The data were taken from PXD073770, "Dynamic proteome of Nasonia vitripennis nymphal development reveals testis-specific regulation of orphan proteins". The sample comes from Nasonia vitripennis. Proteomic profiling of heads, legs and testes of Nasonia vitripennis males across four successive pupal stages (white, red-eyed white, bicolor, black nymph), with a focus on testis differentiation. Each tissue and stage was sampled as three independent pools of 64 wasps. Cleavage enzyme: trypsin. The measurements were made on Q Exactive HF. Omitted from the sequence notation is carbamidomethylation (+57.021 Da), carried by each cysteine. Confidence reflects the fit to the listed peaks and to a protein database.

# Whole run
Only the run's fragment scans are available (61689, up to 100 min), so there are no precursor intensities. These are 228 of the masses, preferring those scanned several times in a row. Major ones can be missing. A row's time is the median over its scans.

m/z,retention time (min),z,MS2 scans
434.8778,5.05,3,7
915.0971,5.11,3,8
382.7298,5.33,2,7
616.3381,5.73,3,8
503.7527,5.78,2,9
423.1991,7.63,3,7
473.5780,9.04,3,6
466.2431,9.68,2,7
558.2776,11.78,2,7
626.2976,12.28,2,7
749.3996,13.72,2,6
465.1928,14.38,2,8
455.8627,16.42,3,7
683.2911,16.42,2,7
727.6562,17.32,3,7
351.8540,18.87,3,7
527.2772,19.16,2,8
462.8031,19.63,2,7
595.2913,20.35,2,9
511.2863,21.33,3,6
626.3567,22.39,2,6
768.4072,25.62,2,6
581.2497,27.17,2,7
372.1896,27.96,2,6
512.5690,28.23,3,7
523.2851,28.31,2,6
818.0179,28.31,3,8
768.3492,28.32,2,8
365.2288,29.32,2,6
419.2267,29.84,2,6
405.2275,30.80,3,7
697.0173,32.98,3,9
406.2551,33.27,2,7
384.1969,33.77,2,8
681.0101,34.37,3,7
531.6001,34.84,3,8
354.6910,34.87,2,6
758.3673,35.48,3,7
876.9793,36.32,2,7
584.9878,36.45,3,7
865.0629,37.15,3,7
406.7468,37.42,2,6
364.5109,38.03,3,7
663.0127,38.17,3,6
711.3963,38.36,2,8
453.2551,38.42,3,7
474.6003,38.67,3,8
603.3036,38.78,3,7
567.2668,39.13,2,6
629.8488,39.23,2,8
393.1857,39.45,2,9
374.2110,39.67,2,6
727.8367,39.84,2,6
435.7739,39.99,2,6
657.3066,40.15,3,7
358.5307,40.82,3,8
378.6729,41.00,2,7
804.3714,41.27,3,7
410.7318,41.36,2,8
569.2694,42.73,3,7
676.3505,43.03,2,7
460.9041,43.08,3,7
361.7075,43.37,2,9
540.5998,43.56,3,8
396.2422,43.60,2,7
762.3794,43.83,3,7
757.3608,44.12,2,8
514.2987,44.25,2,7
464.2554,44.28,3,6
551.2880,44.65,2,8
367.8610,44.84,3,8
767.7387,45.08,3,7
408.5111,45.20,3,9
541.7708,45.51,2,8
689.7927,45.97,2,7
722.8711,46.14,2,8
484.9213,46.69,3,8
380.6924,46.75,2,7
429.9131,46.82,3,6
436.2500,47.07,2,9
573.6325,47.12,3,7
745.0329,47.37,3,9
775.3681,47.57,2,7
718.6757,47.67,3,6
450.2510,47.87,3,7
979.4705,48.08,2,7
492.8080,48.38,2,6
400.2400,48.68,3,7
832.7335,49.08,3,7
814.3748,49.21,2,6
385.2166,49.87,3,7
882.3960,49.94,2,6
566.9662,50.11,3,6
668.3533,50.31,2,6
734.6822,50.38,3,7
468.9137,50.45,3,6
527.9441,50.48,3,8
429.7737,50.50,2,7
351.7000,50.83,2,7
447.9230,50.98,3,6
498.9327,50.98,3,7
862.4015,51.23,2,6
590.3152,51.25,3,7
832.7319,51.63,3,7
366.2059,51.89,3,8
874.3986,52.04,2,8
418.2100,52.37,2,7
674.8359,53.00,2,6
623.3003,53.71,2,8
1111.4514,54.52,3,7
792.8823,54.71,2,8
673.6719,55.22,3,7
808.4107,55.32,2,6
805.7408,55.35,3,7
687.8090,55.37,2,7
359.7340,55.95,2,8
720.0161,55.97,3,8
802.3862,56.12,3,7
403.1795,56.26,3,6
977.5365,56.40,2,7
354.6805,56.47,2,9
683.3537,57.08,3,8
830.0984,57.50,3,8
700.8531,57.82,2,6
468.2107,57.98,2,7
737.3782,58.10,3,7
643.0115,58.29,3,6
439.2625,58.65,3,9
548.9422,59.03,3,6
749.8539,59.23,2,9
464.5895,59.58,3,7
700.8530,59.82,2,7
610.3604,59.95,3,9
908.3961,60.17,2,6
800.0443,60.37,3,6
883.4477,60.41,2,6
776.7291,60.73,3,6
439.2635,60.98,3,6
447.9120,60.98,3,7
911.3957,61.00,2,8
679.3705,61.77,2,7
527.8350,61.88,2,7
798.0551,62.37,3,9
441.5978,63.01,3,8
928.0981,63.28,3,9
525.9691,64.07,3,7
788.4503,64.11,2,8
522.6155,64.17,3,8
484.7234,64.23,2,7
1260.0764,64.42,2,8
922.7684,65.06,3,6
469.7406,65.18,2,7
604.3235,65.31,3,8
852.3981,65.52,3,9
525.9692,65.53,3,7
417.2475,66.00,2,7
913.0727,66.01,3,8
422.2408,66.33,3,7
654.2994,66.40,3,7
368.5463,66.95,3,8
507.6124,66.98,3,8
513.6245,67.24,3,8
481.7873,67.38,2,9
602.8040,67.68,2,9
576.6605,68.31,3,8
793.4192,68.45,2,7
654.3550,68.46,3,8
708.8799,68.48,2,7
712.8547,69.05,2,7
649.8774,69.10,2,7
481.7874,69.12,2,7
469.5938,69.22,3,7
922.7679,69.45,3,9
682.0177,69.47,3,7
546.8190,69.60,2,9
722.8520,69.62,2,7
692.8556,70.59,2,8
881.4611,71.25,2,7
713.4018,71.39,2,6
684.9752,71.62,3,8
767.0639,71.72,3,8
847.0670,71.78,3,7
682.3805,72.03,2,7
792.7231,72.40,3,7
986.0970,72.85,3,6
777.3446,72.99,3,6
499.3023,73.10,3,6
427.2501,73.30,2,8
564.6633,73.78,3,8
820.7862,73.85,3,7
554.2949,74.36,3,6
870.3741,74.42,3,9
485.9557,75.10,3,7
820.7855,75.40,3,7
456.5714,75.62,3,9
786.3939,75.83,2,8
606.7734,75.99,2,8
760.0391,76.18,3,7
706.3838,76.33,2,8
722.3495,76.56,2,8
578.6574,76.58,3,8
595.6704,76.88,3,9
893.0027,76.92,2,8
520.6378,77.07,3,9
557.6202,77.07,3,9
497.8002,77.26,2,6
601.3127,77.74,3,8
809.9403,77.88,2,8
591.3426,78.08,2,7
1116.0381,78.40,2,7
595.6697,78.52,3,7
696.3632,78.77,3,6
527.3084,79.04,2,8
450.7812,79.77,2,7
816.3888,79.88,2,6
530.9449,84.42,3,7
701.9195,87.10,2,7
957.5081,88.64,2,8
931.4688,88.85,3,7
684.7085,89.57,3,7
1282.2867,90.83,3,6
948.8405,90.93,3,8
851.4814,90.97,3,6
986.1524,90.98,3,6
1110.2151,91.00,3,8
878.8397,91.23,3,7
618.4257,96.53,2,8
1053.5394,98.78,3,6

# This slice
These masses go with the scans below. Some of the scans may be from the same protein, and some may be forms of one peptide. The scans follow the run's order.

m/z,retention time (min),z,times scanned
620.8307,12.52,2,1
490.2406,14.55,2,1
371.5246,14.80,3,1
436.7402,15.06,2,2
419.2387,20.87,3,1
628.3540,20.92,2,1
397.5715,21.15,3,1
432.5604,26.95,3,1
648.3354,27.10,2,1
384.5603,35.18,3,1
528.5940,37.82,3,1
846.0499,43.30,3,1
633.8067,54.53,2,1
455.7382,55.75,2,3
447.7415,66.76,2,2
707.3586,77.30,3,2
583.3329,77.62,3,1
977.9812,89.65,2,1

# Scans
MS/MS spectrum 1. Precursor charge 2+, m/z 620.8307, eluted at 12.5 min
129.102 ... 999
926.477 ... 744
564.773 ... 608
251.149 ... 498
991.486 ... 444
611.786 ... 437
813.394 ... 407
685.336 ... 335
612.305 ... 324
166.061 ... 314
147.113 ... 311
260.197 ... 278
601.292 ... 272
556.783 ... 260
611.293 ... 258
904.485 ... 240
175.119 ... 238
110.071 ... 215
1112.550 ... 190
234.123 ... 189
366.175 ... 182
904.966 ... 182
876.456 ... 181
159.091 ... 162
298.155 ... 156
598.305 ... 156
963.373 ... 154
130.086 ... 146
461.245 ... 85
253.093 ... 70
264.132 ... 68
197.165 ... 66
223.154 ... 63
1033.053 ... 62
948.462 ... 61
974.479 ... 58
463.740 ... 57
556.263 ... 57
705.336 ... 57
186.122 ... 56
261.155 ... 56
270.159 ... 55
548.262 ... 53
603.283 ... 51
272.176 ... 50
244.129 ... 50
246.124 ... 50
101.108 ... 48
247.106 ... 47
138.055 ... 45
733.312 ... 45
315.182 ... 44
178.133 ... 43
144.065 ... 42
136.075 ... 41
Potential peptides:
- KWLQSHSQAR (99%)
Source protein: Dipeptidyl peptidase 3 (100117644, A0A7M7H393)
Ions assigned: 101.108: a1 | 110.071: imm H | 159.091: imm W | 175.119: y1 | 298.155: b2-NH3 | 315.182: b2 | 461.245: y4 | 463.740: y8^2 | 556.783: y9^2 | 598.305: y5 | 685.336: y6 | 813.394: y7 | 926.477: y8 | 1112.550: y9
Probable co-eluting peptide: IHDFKPNENK (2+), giving 147.113: y1 | 251.149: b2 | 261.155: y2 | 366.175: b3 | 601.292: y5 | 876.456: y7 | 991.486: y8

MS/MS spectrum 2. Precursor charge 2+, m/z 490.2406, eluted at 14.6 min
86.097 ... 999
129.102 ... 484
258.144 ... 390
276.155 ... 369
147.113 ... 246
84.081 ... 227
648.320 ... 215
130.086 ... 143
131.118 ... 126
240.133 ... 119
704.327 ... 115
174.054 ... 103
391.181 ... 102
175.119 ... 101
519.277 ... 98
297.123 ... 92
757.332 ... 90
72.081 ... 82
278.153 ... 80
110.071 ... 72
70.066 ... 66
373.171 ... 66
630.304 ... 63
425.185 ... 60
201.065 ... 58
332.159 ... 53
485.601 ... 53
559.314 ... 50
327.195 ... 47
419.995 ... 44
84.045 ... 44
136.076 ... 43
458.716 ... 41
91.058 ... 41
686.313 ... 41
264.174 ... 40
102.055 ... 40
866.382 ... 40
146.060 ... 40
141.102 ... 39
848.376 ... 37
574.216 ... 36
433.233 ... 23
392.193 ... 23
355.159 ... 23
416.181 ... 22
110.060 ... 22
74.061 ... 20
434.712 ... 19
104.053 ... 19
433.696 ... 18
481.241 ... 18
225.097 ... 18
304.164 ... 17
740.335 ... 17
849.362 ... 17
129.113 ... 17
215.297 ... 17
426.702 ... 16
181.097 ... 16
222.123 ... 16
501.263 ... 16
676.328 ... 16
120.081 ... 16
Potential peptides:
- LW(diox)EKDEK (90%)
Source protein: Dipeptidyl peptidase 3 (100117644, A0A7M7H393)
Ions assigned: 84.045: imm E-H2O | 84.081: imm K-NH3 | 86.097: imm L/I | 102.055: imm E | 129.102: y1-H2O | 130.086: y1-NH3 | 147.113: y1 | 258.144: y2-H2O | 276.155: y2 | 304.164: a2 | 332.159: b2 | 373.171: y3-H2O | 391.181: y3 | 425.185: y6-NH3^2 | 433.696: y6^2 | 481.241: precursor-H2O^2 | 501.263: y4-H2O | 519.277: y4 | 630.304: y5-H2O | 648.320: y5 | 676.328: a5 | 686.313: b5-H2O | 704.327: b5 | 848.376: y6-H2O | 849.362: y6-NH3 | 866.382: y6

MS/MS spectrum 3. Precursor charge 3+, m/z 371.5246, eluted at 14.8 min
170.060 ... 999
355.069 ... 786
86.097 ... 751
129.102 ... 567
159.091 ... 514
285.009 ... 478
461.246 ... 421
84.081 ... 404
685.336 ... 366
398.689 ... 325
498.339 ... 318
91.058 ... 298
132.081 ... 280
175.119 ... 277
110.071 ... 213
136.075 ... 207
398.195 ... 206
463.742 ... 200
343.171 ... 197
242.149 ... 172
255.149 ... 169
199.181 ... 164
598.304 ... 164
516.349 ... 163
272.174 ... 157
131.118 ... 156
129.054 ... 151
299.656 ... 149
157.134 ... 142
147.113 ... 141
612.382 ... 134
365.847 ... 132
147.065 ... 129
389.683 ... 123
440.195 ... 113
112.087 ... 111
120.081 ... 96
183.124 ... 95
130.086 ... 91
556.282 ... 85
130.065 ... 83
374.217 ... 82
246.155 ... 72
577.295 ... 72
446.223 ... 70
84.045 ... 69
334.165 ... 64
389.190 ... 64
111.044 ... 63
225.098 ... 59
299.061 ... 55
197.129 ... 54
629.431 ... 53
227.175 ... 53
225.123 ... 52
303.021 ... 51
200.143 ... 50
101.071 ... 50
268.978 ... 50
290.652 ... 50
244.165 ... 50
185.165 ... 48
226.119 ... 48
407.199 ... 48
Against scan 1, the neutral mass is about 128.09 Da lighter. The peaks in common include that scan's y1, y4, y5, y6 and y8^2.
Potential peptides:
- WLQSHSQAR (99%)
Source protein: Dipeptidyl peptidase 3 (100117644, A0A7M7H393)
Ions assigned: 84.045: imm Q-NH3 | 86.097: imm L/I | 101.071: imm Q | 110.071: imm H | 112.087: imm R-NH3 | 159.091: imm W | 175.119: y1 | 246.155: y2 | 272.174: a2 | 290.652: y5-H2O^2 | 299.656: y5^2 | 334.165: y6-H2O^2 | 343.171: y6^2 | 365.847: precursor-NH3^3 | 374.217: y3 | 398.195: y7-H2O^2 | 398.689: y7-NH3^2 | 407.199: y7^2 | 461.246: y4 | 463.742: y8^2 | 598.304: y5 | 685.336: y6

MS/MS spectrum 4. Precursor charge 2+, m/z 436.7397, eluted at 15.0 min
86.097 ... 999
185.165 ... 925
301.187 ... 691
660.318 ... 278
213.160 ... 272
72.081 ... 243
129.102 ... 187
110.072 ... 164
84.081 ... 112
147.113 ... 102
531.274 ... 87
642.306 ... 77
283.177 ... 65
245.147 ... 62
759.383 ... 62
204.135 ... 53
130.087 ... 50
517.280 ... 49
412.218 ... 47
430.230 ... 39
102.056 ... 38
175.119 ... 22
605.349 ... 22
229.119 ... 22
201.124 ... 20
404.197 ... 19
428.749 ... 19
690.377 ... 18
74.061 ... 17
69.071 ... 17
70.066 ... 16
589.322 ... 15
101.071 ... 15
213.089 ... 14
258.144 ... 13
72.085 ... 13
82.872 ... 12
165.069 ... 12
Potential peptides:
- IVETEPGK (99%)
Source protein: Dipeptidyl peptidase 3 (100117644, A0A7M7H393)
Ions assigned: 70.066: imm P | 72.081: imm V | 74.061: imm T | 84.081: imm K-NH3 | 86.097: imm L/I | 102.056: imm E | 129.102: y1-H2O | 130.087: y1-NH3 | 147.113: y1 | 185.165: a2 | 201.124: VE-CO internal | 204.135: y2 | 213.160: b2 | 229.119: VE internal | 283.177: y3-H2O | 301.187: y3 | 412.218: y4-H2O | 430.230: y4 | 531.274: y5 | 642.306: y6-H2O | 660.318: y6 | 759.383: y7

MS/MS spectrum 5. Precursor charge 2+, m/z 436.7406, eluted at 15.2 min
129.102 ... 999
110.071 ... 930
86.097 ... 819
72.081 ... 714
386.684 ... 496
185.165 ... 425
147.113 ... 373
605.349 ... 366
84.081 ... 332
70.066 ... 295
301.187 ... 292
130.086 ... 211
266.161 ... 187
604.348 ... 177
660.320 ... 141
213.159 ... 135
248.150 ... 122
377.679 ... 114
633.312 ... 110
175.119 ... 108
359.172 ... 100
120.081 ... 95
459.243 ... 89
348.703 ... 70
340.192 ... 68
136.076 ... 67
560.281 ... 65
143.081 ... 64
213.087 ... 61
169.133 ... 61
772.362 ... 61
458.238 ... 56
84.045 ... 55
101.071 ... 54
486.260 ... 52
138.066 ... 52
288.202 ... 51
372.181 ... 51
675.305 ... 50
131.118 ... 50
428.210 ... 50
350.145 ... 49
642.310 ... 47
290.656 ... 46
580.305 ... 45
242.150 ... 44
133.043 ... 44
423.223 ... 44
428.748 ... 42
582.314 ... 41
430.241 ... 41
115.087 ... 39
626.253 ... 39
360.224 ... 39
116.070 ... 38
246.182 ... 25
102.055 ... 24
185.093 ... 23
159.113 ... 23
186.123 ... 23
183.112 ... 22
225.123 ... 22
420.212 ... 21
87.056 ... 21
The same precursor as scan 4 and at about the same time. Shared peaks include scan 4's b2, y1, y3 and y6.
Potential peptides:
- IVETEPGK (90%)
Source protein: Dipeptidyl peptidase 3 (100117644, A0A7M7H393)
Ions assigned: 70.066: imm P | 72.081: imm V | 84.045: imm E-H2O | 84.081: imm K-NH3 | 86.097: imm L/I | 102.055: imm E | 129.102: y1-H2O | 130.086: y1-NH3 | 147.113: y1 | 185.165: a2 | 186.123: y2-H2O | 213.159: b2 | 301.187: y3 | 642.310: y6-H2O | 660.320: y6
Probable co-eluting peptide: VPDHFEK (2+), giving 423.223: y3 | 560.281: y4 | 675.305: y5 | 772.362: y6

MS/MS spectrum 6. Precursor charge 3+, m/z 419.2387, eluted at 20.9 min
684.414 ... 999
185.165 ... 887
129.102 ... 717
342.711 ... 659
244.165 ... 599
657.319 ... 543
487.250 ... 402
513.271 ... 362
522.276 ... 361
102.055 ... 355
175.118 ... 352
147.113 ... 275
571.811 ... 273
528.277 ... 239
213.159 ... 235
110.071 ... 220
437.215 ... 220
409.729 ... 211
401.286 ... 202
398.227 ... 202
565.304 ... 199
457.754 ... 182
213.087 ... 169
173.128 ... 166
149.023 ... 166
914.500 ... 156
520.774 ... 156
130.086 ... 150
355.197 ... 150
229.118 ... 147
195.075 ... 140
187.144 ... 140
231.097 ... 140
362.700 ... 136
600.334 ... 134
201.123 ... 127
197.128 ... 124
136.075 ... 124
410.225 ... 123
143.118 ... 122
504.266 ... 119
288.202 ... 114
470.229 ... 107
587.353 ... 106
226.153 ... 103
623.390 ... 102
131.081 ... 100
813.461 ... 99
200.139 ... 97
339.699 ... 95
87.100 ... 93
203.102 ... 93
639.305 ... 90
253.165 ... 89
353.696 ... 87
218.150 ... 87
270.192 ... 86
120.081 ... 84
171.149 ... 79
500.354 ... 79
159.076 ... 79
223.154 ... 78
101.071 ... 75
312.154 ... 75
Compared with scan 4, this peptide measures about 383.23 Da heavier. Recurring here: that scan's b2. Shifted by that mass: that scan's y3 to 684.414 (y6 here), y4 to 813.461 (y7 here), y5 to 914.500 (y8 here).
Potential peptides:
- IVETEPGKNLR (99%)
Source protein: Dipeptidyl peptidase 3 (100117644, A0A7M7H393)
Ions assigned: 102.055: imm E | 175.118: y1 | 185.165: a2 | 213.159: b2 | 288.202: y2 | 342.711: y6^2 | 398.227: y7-H2O^2 | 457.754: y8^2 | 513.271: y9-H2O^2 | 522.276: y9^2 | 571.811: y10^2 | 684.414: y6 | 813.461: y7 | 914.500: y8
Probable co-eluting peptide: LREEELNEPK (3+), giving 147.113: y1 | 244.165: y2 | 270.192: b2 | 487.250: y4 | 528.277: b4 | 600.334: y5 | 657.319: b5

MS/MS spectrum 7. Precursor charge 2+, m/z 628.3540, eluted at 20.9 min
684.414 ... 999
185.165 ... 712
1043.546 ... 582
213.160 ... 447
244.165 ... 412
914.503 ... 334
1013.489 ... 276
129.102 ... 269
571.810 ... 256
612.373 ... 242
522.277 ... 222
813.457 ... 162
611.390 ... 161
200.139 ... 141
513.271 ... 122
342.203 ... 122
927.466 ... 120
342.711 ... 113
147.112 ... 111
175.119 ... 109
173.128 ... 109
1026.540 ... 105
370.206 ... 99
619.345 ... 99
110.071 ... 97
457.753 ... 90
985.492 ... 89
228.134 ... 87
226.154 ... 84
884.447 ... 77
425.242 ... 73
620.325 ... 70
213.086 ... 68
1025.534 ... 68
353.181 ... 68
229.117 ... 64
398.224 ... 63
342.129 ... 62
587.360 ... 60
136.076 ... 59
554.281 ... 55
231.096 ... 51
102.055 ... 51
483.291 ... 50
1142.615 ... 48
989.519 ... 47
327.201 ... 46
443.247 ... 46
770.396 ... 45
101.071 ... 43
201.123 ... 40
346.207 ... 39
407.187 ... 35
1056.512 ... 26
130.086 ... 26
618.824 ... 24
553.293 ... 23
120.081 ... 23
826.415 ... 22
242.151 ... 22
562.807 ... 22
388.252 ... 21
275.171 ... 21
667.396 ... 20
Same neutral mass as scan 6, in a different charge state and at about the same time. Shared peaks include that scan's y1, y6, y6^2, y7, y8, y8^2, y9^2 and y10^2.
Potential peptides:
- IVETEPGKNLR (99%)
Source protein: Dipeptidyl peptidase 3 (100117644, A0A7M7H393)
Ions assigned: 102.055: imm E | 175.119: y1 | 185.165: a2 | 200.139: NL-CO internal | 201.123: VE-CO internal | 213.086: ET-H2O internal | 213.160: b2 | 228.134: NL internal | 229.117: VE internal | 231.096: ET internal | 342.203: b3 | 342.711: y6^2 | 398.224: y7-H2O^2 | 425.242: b4-H2O | 443.247: b4 | 457.753: y8^2 | 513.271: y9-H2O^2 | 522.277: y9^2 | 554.281: b5-H2O | 562.807: y10-H2O^2 | 571.810: y10^2 | 587.360: y5 | 619.345: precursor-H2O^2 | 684.414: y6 | 813.457: y7 | 914.503: y8 | 1025.534: y9-H2O | 1043.546: y9 | 1142.615: y10

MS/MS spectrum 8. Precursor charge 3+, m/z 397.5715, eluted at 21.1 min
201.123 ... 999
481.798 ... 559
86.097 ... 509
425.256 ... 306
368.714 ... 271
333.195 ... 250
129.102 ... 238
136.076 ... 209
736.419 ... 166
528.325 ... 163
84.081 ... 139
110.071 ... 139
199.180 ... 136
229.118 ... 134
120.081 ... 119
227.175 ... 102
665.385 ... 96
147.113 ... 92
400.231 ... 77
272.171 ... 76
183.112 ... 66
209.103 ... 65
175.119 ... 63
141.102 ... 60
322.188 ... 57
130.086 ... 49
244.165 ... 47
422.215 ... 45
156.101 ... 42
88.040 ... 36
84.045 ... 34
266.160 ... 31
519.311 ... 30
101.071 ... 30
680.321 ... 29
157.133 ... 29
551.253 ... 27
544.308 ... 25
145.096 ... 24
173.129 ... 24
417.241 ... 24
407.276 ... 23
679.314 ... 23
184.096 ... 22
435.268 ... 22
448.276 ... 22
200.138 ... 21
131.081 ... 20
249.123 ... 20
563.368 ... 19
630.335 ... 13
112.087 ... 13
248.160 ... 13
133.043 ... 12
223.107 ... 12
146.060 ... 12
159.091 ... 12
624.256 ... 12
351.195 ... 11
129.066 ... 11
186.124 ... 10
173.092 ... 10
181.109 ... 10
Potential peptides:
- DIILAHKQPR (99%)
Source protein: Dipeptidyl peptidase 3 (100117644, A0A7M7H393)
Ions assigned: 84.045: imm Q-NH3 | 84.081: imm K-NH3 | 86.097: imm L/I | 88.040: a1 | 101.071: imm Q | 110.071: imm H | 112.087: imm R-NH3 | 175.119: y1 | 181.109: AH-CO internal | 199.180: II-CO internal | 201.123: a2 | 209.103: AH internal | 227.175: II internal | 229.118: b2 | 266.160: HK internal | 272.171: y2 | 322.188: LAH internal | 333.195: y5^2 | 368.714: y6^2 | 400.231: y3 | 425.256: y7^2 | 435.268: ILAH internal | 481.798: y8^2 | 528.325: y4 | 665.385: y5 | 736.419: y6

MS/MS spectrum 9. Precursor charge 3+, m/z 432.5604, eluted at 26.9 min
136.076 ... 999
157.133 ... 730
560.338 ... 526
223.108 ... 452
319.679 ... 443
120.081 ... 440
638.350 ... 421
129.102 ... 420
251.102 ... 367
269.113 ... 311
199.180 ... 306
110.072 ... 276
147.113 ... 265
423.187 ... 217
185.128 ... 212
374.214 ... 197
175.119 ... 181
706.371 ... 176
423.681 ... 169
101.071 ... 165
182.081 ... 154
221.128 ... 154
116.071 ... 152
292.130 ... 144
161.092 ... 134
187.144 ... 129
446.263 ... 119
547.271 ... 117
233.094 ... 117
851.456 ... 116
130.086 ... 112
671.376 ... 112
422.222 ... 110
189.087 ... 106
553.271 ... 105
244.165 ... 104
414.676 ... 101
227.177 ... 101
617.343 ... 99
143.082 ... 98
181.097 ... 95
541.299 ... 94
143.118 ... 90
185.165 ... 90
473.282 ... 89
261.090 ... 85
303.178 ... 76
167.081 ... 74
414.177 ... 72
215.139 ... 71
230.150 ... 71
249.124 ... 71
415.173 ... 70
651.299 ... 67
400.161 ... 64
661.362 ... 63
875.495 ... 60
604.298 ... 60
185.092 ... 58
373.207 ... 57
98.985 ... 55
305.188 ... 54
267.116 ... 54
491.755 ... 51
Potential peptides:
- ALEMYQPSTKK (99%)
Source protein: Dipeptidyl peptidase 3 (100117644, A0A7M7H393)
Ions assigned: 101.071: imm Q | 129.102: y1-H2O | 130.086: y1-NH3 | 136.076: imm Y | 147.113: y1 | 157.133: a2 | 185.128: b2 | 446.263: y4-NH3 | 491.755: y8^2 | 547.271: y9-H2O^2 | 560.338: y5 | 604.298: y10-NH3^2 | 671.376: y6-NH3 | 851.456: y7
Probable co-eluting peptide: LATHTLTSVAQR (3+), giving 175.119: y1 | 303.178: y2 | 374.214: y3 | 473.282: y4 | 661.362: y6 | 875.495: y8

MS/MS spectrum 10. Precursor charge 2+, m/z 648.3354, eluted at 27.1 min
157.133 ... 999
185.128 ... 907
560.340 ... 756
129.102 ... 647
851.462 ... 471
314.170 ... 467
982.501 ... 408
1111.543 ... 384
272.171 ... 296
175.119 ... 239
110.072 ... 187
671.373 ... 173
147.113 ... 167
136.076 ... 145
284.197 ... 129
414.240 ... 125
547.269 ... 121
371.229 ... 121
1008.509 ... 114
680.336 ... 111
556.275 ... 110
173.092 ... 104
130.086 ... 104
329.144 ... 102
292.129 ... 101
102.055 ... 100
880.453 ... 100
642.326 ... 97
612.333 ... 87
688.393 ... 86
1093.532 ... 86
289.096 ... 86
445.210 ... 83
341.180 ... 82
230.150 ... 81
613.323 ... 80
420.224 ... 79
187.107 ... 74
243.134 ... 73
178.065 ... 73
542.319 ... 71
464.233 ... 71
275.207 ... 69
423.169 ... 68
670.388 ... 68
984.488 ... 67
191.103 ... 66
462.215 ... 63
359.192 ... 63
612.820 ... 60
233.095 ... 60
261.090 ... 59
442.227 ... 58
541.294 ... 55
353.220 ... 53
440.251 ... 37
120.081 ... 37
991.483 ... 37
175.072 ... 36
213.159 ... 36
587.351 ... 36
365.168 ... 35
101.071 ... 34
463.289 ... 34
Same neutral mass as scan 9, in a different charge state and at about the same time. Recurring here: that scan's b2, y1, y5 and y7.
Potential peptides:
- ALEMYQPSTKK (99%)
Source protein: Dipeptidyl peptidase 3 (100117644, A0A7M7H393)
Ions assigned: 101.071: imm Q | 102.055: imm E | 129.102: y1-H2O | 130.086: y1-NH3 | 136.076: imm Y | 147.113: y1 | 157.133: a2 | 185.128: b2 | 230.150: TK internal | 233.095: EM-CO internal | 243.134: LE internal | 261.090: EM internal | 275.207: y2 | 292.129: YQ internal | 314.170: b3 | 423.169: MYQ internal | 445.210: b4 | 463.289: y4 | 547.269: y9-H2O^2 | 556.275: y9^2 | 560.340: y5 | 612.820: y10^2 | 613.323: y10^2 M+1 | 670.388: y6-H2O | 671.373: y6-NH3 | 688.393: y6 | 851.462: y7 | 982.501: y8 | 1093.532: y9-H2O | 1111.543: y9

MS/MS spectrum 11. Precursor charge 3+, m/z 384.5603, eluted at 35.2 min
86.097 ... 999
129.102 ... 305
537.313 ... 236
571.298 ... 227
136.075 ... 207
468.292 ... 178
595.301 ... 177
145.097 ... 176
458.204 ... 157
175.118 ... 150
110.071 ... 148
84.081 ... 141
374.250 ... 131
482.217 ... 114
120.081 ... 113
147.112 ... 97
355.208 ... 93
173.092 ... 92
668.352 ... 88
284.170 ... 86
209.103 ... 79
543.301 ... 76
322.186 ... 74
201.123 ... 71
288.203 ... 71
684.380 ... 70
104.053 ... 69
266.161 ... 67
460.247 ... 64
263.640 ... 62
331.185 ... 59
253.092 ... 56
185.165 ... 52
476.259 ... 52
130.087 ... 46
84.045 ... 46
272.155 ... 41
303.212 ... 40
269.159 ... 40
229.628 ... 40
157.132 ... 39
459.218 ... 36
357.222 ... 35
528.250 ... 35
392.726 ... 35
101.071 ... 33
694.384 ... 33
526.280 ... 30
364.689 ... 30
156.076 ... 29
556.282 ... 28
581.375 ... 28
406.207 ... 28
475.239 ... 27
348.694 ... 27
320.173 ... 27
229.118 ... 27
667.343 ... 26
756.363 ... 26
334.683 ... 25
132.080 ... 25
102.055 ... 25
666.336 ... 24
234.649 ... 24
Potential peptides:
- WRDIILAHK (99%)
Source protein: Dipeptidyl peptidase 3 (100117644, A0A7M7H393)
Ions assigned: 84.081: imm K-NH3 | 86.097: imm L/I | 110.071: imm H | 129.102: y1-H2O | 130.087: y1-NH3 | 147.112: y1 | 234.649: y4^2 | 266.161: y2-H2O | 284.170: y2 | 322.186: LAH internal | 355.208: y3 | 468.292: y4 | 543.301: a4 | 571.298: b4 | 581.375: y5 | 684.380: b5

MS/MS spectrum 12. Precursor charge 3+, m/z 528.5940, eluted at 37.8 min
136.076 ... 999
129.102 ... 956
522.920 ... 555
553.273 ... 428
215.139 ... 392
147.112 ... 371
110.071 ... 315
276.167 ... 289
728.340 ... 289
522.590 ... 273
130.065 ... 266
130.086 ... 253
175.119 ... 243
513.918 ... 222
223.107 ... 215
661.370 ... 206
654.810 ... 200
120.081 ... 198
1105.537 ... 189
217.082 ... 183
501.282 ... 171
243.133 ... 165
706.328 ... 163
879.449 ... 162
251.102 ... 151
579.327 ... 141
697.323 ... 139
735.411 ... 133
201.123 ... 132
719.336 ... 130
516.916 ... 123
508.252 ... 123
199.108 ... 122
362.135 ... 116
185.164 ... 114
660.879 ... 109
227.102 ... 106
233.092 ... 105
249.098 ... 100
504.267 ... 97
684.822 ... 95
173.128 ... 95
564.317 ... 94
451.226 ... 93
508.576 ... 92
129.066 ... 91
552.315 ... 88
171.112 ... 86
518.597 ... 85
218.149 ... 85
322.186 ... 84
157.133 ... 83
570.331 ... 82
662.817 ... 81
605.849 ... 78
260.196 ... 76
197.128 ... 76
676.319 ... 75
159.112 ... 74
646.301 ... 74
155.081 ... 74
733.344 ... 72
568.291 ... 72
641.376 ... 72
Potential peptides:
- YSEVPESGPHPWAK (75%)
Source protein: Dipeptidyl peptidase 3 (100117644, A0A7M7H393), if the peptide is right
Ions assigned: 110.071: imm H | 129.102: y1-H2O | 130.086: y1-NH3 | 136.076: imm Y | 147.112: y1 | 155.081: GP internal | 197.128: VP internal | 199.108: PE-CO internal | 201.123: y2-NH3 | 217.082: SE internal | 218.149: y2 | 223.107: a2 | 227.102: PE internal | 233.092: b2-H2O | 251.102: b2 | 362.135: b3-H2O | 501.282: y4 | 522.590: precursor-H2O^3 | 553.273: y10^2 | 719.336: b13^2 | 879.449: y8 | 1105.537: y10

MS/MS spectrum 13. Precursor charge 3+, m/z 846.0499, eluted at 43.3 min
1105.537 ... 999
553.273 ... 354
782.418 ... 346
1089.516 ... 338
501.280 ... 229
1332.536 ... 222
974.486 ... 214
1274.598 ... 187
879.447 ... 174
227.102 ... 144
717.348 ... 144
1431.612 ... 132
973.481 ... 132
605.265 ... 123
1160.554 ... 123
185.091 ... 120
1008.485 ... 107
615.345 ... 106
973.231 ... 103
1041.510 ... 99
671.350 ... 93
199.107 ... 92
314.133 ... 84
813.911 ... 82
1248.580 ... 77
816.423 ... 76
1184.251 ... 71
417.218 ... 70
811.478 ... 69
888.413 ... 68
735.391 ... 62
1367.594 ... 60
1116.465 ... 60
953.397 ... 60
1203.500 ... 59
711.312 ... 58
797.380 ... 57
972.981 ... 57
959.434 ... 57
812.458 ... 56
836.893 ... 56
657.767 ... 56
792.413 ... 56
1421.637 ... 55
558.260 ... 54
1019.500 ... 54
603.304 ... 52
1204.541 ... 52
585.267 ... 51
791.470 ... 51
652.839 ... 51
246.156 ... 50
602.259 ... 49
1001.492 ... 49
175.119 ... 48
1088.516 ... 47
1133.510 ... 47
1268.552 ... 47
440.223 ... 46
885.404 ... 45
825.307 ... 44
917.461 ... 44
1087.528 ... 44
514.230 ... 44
Potential peptides:
- AAQEM(ox)YDKYSEVPESGPHPWAK (99%)
Source protein: Dipeptidyl peptidase 3 (100117644, A0A7M7H393)
Ions assigned: 199.107: PE-CO internal | 227.102: PE internal | 314.133: PES internal | 440.223: y8^2 | 501.280: y4 | 553.273: y10^2 | 605.265: PESGPH internal | 657.767: b11-H2O^2 | 735.391: y6 | 792.413: y7 | 825.307: b7 | 879.447: y8 | 953.397: b8 | 1008.485: y9 | 1087.528: y10-H2O | 1088.516: y10-NH3 | 1105.537: y10 | 1116.465: b9 | 1133.510: y19^2 | 1203.500: b10 | 1332.536: b11 | 1431.612: b12
Probable co-eluting peptide: VGIM(ox)NADGTVNEEVAR (2+), giving 175.119: y1 | 246.156: y2 | 417.218: b4 | 603.304: y5 | 717.348: y6 | 816.423: y7 | 917.461: y8 | 974.486: y9 | 1089.516: y10 | 1160.554: y11 | 1274.598: y12 | 1421.637: y13

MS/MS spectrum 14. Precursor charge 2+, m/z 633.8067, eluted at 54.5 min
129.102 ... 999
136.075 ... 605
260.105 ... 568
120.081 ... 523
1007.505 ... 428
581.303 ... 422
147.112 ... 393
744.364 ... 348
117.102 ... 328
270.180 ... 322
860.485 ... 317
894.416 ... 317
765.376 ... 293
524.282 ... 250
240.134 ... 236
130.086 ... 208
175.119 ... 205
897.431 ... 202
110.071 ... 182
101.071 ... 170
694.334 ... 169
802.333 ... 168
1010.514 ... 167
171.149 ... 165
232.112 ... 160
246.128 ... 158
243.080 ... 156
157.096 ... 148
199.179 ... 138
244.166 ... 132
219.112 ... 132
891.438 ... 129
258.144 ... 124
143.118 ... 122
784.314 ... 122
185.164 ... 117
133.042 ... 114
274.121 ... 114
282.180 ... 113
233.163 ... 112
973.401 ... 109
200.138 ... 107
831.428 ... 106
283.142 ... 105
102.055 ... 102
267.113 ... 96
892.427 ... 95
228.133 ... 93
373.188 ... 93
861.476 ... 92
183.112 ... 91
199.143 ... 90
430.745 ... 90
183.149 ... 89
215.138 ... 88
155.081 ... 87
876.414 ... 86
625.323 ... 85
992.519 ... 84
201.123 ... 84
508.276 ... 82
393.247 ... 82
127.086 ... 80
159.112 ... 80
Potential peptides:
- VCLEAGEDFVK (99%)
Source protein: Dipeptidyl peptidase 3 (100117644, A0A7M7H393)
Ions assigned: 102.055: imm E | 120.081: imm F | 129.102: y1-H2O | 130.086: y1-NH3 | 133.042: imm C(cam) | 147.112: y1 | 232.112: a2 | 260.105: b2 | 373.188: b3 | 393.247: y3 | 508.276: y4 | 694.334: y6 | 765.376: y7 | 876.414: y8-H2O | 894.416: y8 | 1007.505: y9

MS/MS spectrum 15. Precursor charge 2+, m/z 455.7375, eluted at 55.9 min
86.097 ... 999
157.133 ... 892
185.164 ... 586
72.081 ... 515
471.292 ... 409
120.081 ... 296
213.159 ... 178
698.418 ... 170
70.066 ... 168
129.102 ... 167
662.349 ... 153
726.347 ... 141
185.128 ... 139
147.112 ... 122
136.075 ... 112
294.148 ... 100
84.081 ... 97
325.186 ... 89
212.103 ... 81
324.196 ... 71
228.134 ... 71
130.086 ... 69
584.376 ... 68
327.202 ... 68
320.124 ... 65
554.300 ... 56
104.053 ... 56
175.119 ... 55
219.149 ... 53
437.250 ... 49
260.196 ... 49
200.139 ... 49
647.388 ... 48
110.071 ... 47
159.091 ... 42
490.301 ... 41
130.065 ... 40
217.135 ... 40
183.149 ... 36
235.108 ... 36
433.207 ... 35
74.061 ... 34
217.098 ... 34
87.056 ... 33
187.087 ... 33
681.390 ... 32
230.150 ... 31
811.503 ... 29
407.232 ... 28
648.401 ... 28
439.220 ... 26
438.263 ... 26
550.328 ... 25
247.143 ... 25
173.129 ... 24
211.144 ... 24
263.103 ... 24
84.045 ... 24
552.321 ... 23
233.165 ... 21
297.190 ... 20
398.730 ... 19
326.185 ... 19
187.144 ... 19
Potential peptides:
- AIGDFLM(ox)K (99%)
Source protein: Dipeptidyl peptidase 3 (100117644, A0A7M7H393)
Ions assigned: 84.081: imm K-NH3 | 86.097: imm L/I | 104.053: imm M | 120.081: imm F | 129.102: y1-H2O | 130.086: y1-NH3 | 147.112: y1 | 157.133: a2 | 185.128: b2 | 230.150: y2-CH4SO | 235.108: DF-CO internal | 263.103: DF internal | 294.148: y2 | 320.124: GDF internal | 407.232: y3 | 433.207: IGDF internal | 490.301: y4-CH4SO | 554.300: y4 | 662.349: y6-CH4SO | 726.347: y6
Probable co-eluting peptide: VLNLPNIK (2+), giving 213.159: b2 | 260.196: y2 | 327.202: b3 | 471.292: y4 | 584.376: y5 | 698.418: y6 | 811.503: y7

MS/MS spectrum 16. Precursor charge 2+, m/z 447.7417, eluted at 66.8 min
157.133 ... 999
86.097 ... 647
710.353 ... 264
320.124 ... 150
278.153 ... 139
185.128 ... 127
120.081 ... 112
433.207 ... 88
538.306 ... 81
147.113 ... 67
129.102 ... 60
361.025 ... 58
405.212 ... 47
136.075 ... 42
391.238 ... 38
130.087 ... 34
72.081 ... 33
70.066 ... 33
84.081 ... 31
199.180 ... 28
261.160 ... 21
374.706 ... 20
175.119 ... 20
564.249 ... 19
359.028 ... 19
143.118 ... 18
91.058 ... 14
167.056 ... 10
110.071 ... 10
Compared with scan 15, this peptide measures about 15.99 Da lighter. Shared peaks include scan 15's b2 and y1. Moved by the same mass: scan 15's y2 to 278.153, y3 to 391.238, y4 to 538.306, y6 to 710.353.
Potential peptides:
- AIGDFLMK (99%)
Source protein: Dipeptidyl peptidase 3 (100117644, A0A7M7H393)
Ions assigned: 84.081: imm K-NH3 | 86.097: imm L/I | 120.081: imm F | 129.102: y1-H2O | 130.087: y1-NH3 | 147.113: y1 | 157.133: a2 | 185.128: b2 | 261.160: FL internal | 278.153: y2 | 320.124: GDF internal | 391.238: y3 | 433.207: IGDF internal | 538.306: y4 | 710.353: y6

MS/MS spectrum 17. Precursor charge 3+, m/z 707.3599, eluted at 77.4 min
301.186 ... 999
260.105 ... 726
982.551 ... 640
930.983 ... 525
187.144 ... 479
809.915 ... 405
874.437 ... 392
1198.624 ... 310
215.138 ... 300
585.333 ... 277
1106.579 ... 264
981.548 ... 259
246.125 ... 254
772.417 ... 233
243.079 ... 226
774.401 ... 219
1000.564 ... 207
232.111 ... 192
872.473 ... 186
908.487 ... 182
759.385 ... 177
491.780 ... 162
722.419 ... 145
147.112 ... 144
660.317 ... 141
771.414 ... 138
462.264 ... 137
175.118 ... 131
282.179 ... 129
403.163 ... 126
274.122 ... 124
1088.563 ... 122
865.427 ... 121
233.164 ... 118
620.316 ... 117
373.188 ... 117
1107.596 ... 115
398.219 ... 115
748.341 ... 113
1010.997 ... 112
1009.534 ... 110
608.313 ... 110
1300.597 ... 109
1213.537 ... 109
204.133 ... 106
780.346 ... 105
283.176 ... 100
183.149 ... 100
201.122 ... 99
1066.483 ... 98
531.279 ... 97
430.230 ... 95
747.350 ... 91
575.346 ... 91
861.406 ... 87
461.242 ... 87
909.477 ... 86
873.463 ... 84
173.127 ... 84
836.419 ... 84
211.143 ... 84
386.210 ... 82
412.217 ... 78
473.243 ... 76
Compared with scan 14, this peptide measures about 853.46 Da heavier. Recurring here: scan 14's b2, b3 and y1.
Potential peptides:
- VCLEAGEDFVKIVETEPGK (99%)
Source protein: Dipeptidyl peptidase 3 (100117644, A0A7M7H393)
Ions assigned: 147.112: y1 | 204.133: y2 | 232.111: a2 | 246.125: CL-CO internal | 260.105: b2 | 274.122: CL internal | 283.176: y3-H2O | 301.186: y3 | 373.188: b3 | 403.163: CLE internal | 412.217: y4-H2O | 430.230: y4 | 491.780: y9-H2O^2 | 531.279: y5 | 660.317: y6 | 759.385: y7 | 774.401: y14^2 | 809.915: y15^2 | 865.427: y16-H2O^2 | 872.473: y8 | 874.437: y16^2 | 930.983: y17^2 | 982.551: y9-H2O | 1000.564: y9 | 1010.997: y18^2

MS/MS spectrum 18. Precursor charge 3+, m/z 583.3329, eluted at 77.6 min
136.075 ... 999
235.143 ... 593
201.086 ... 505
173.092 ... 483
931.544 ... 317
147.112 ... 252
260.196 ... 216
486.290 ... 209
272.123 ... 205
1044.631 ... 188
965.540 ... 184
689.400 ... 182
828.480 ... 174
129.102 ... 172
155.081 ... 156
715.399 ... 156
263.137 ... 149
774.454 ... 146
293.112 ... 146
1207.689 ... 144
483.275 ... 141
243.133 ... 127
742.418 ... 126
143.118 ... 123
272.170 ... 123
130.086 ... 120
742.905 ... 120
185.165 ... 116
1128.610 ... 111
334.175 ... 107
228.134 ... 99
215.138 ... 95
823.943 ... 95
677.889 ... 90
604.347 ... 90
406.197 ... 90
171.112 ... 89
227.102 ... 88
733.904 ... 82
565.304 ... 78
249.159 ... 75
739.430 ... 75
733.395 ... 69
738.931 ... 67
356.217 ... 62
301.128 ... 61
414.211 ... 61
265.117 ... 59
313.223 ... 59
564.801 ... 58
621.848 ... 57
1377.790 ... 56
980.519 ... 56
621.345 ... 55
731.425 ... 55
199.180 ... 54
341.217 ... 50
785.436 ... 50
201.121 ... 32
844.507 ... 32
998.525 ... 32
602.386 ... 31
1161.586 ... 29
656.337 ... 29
Potential peptides:
- AEAVGLYLSLEKDVIK (99%)
Source protein: Dipeptidyl peptidase 3 (100117644, A0A7M7H393)
Ions assigned: 129.102: y1-H2O | 130.086: y1-NH3 | 136.075: imm Y | 143.118: AV-CO internal | 147.112: y1 | 171.112: AV internal | 173.092: a2 | 201.086: b2 | 201.121: LS internal | 215.138: LE-CO internal | 228.134: AVG internal | 243.133: LE internal | 260.196: y2 | 272.123: b3 | 334.175: GLY internal | 341.217: AVGL internal | 602.386: y5 | 604.347: y10^2 | 689.400: y12^2 | 731.425: y6 | 738.931: y13^2 | 739.430: y13^2 M+1 | 774.454: y14^2 | 844.507: y7 | 931.544: y8 | 1044.631: y9 | 1207.689: y10 | 1377.790: y12
Probable co-eluting peptide: VYEILYHLTQPEIK (3+), giving 263.137: b2 | 486.290: y4 | 715.399: y6 | 828.480: y7 | 965.540: y8

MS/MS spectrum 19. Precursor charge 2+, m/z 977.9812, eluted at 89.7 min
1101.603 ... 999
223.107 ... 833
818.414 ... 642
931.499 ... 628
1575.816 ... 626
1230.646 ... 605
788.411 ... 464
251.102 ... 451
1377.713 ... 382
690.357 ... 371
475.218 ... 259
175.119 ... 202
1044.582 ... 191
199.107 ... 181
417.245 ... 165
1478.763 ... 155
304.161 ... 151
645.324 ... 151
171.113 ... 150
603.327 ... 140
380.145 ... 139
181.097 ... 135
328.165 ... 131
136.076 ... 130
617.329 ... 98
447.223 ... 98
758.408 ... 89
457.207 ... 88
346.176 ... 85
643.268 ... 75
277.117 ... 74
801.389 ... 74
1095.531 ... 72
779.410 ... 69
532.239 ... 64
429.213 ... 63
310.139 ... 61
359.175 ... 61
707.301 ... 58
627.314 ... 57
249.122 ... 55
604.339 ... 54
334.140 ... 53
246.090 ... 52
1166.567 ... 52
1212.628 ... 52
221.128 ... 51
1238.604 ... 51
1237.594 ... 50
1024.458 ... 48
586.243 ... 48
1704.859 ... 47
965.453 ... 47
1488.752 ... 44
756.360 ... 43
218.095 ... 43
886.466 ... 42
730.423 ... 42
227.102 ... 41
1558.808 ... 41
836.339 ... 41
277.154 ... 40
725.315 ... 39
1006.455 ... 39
Potential peptides:
- SYEPTFEGLIQSWIER (99%)
Source protein: Dipeptidyl peptidase 3 (100117644, A0A7M7H393)
Ions assigned: 136.076: imm Y | 171.113: GL internal | 175.119: y1 | 181.097: PT-H2O internal | 199.107: PT internal | 221.128: TF-CO internal | 223.107: a2 | 227.102: EP internal | 249.122: TF internal | 251.102: b2 | 277.117: FE internal | 304.161: y2 | 328.165: PTF-H2O internal | 334.140: FEG internal | 346.176: PTF internal | 380.145: b3 | 417.245: y3 | 429.213: WIE internal | 447.223: FEGL internal | 475.218: EPTF internal | 532.239: PTFEG internal | 603.327: y4 | 645.324: PTFEGL internal | 690.357: y5 | 707.301: b6-H2O | 725.315: b6 | 779.410: y13-H2O^2 | 788.411: y13^2 | 801.389: y6-NH3 | 818.414: y6 | 836.339: b7-H2O | 931.499: y7 | 1006.455: b9-H2O | 1024.458: b9 | 1044.582: y8 | 1101.603: y9 | 1212.628: y10-H2O | 1230.646: y10 | 1377.713: y11 | 1478.763: y12 | 1575.816: y13 | 1704.859: y14

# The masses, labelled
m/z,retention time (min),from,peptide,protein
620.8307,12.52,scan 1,KWLQSHSQAR,Dipeptidyl peptidase 3 (A0A7M7H393)
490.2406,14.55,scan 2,LW(diox)EKDEK,Dipeptidyl peptidase 3 (A0A7M7H393)
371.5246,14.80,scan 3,WLQSHSQAR,Dipeptidyl peptidase 3 (A0A7M7H393)
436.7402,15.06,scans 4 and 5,IVETEPGK,Dipeptidyl peptidase 3 (A0A7M7H393)
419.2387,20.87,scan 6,IVETEPGKNLR,Dipeptidyl peptidase 3 (A0A7M7H393)
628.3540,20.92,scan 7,IVETEPGKNLR,Dipeptidyl peptidase 3 (A0A7M7H393)
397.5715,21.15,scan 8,DIILAHKQPR,Dipeptidyl peptidase 3 (A0A7M7H393)
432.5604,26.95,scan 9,ALEMYQPSTKK,Dipeptidyl peptidase 3 (A0A7M7H393)
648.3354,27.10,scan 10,ALEMYQPSTKK,Dipeptidyl peptidase 3 (A0A7M7H393)
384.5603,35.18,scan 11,WRDIILAHK,Dipeptidyl peptidase 3 (A0A7M7H393)
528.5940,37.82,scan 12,YSEVPESGPHPWAK (uncertain),"Dipeptidyl peptidase 3 (A0A7M7H393), if the peptide is right"
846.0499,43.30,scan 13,AAQEM(ox)YDKYSEVPESGPHPWAK,Dipeptidyl peptidase 3 (A0A7M7H393)
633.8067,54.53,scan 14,VCLEAGEDFVK,Dipeptidyl peptidase 3 (A0A7M7H393)
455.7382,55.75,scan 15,AIGDFLM(ox)K,Dipeptidyl peptidase 3 (A0A7M7H393)
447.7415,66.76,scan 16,AIGDFLMK,Dipeptidyl peptidase 3 (A0A7M7H393)
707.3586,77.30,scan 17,VCLEAGEDFVKIVETEPGK,Dipeptidyl peptidase 3 (A0A7M7H393)
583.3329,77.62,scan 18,AEAVGLYLSLEKDVIK,Dipeptidyl peptidase 3 (A0A7M7H393)
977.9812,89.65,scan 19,SYEPTFEGLIQSWIER,Dipeptidyl peptidase 3 (A0A7M7H393)

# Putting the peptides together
- Scans 1, 2, 3, 4, 5, 6, 7, 8, 9, 10, 11, 13, 14, 15, 16, 17, 18 and 19: 14 peptides of Dipeptidyl peptidase 3 (100117644, A0A7M7H393). These scans cover residues 562-577, 605-624, 630-651, 666-673, 685-718, 738-753 and 766-772 of its 781 residues. Scan 12 may belong here too.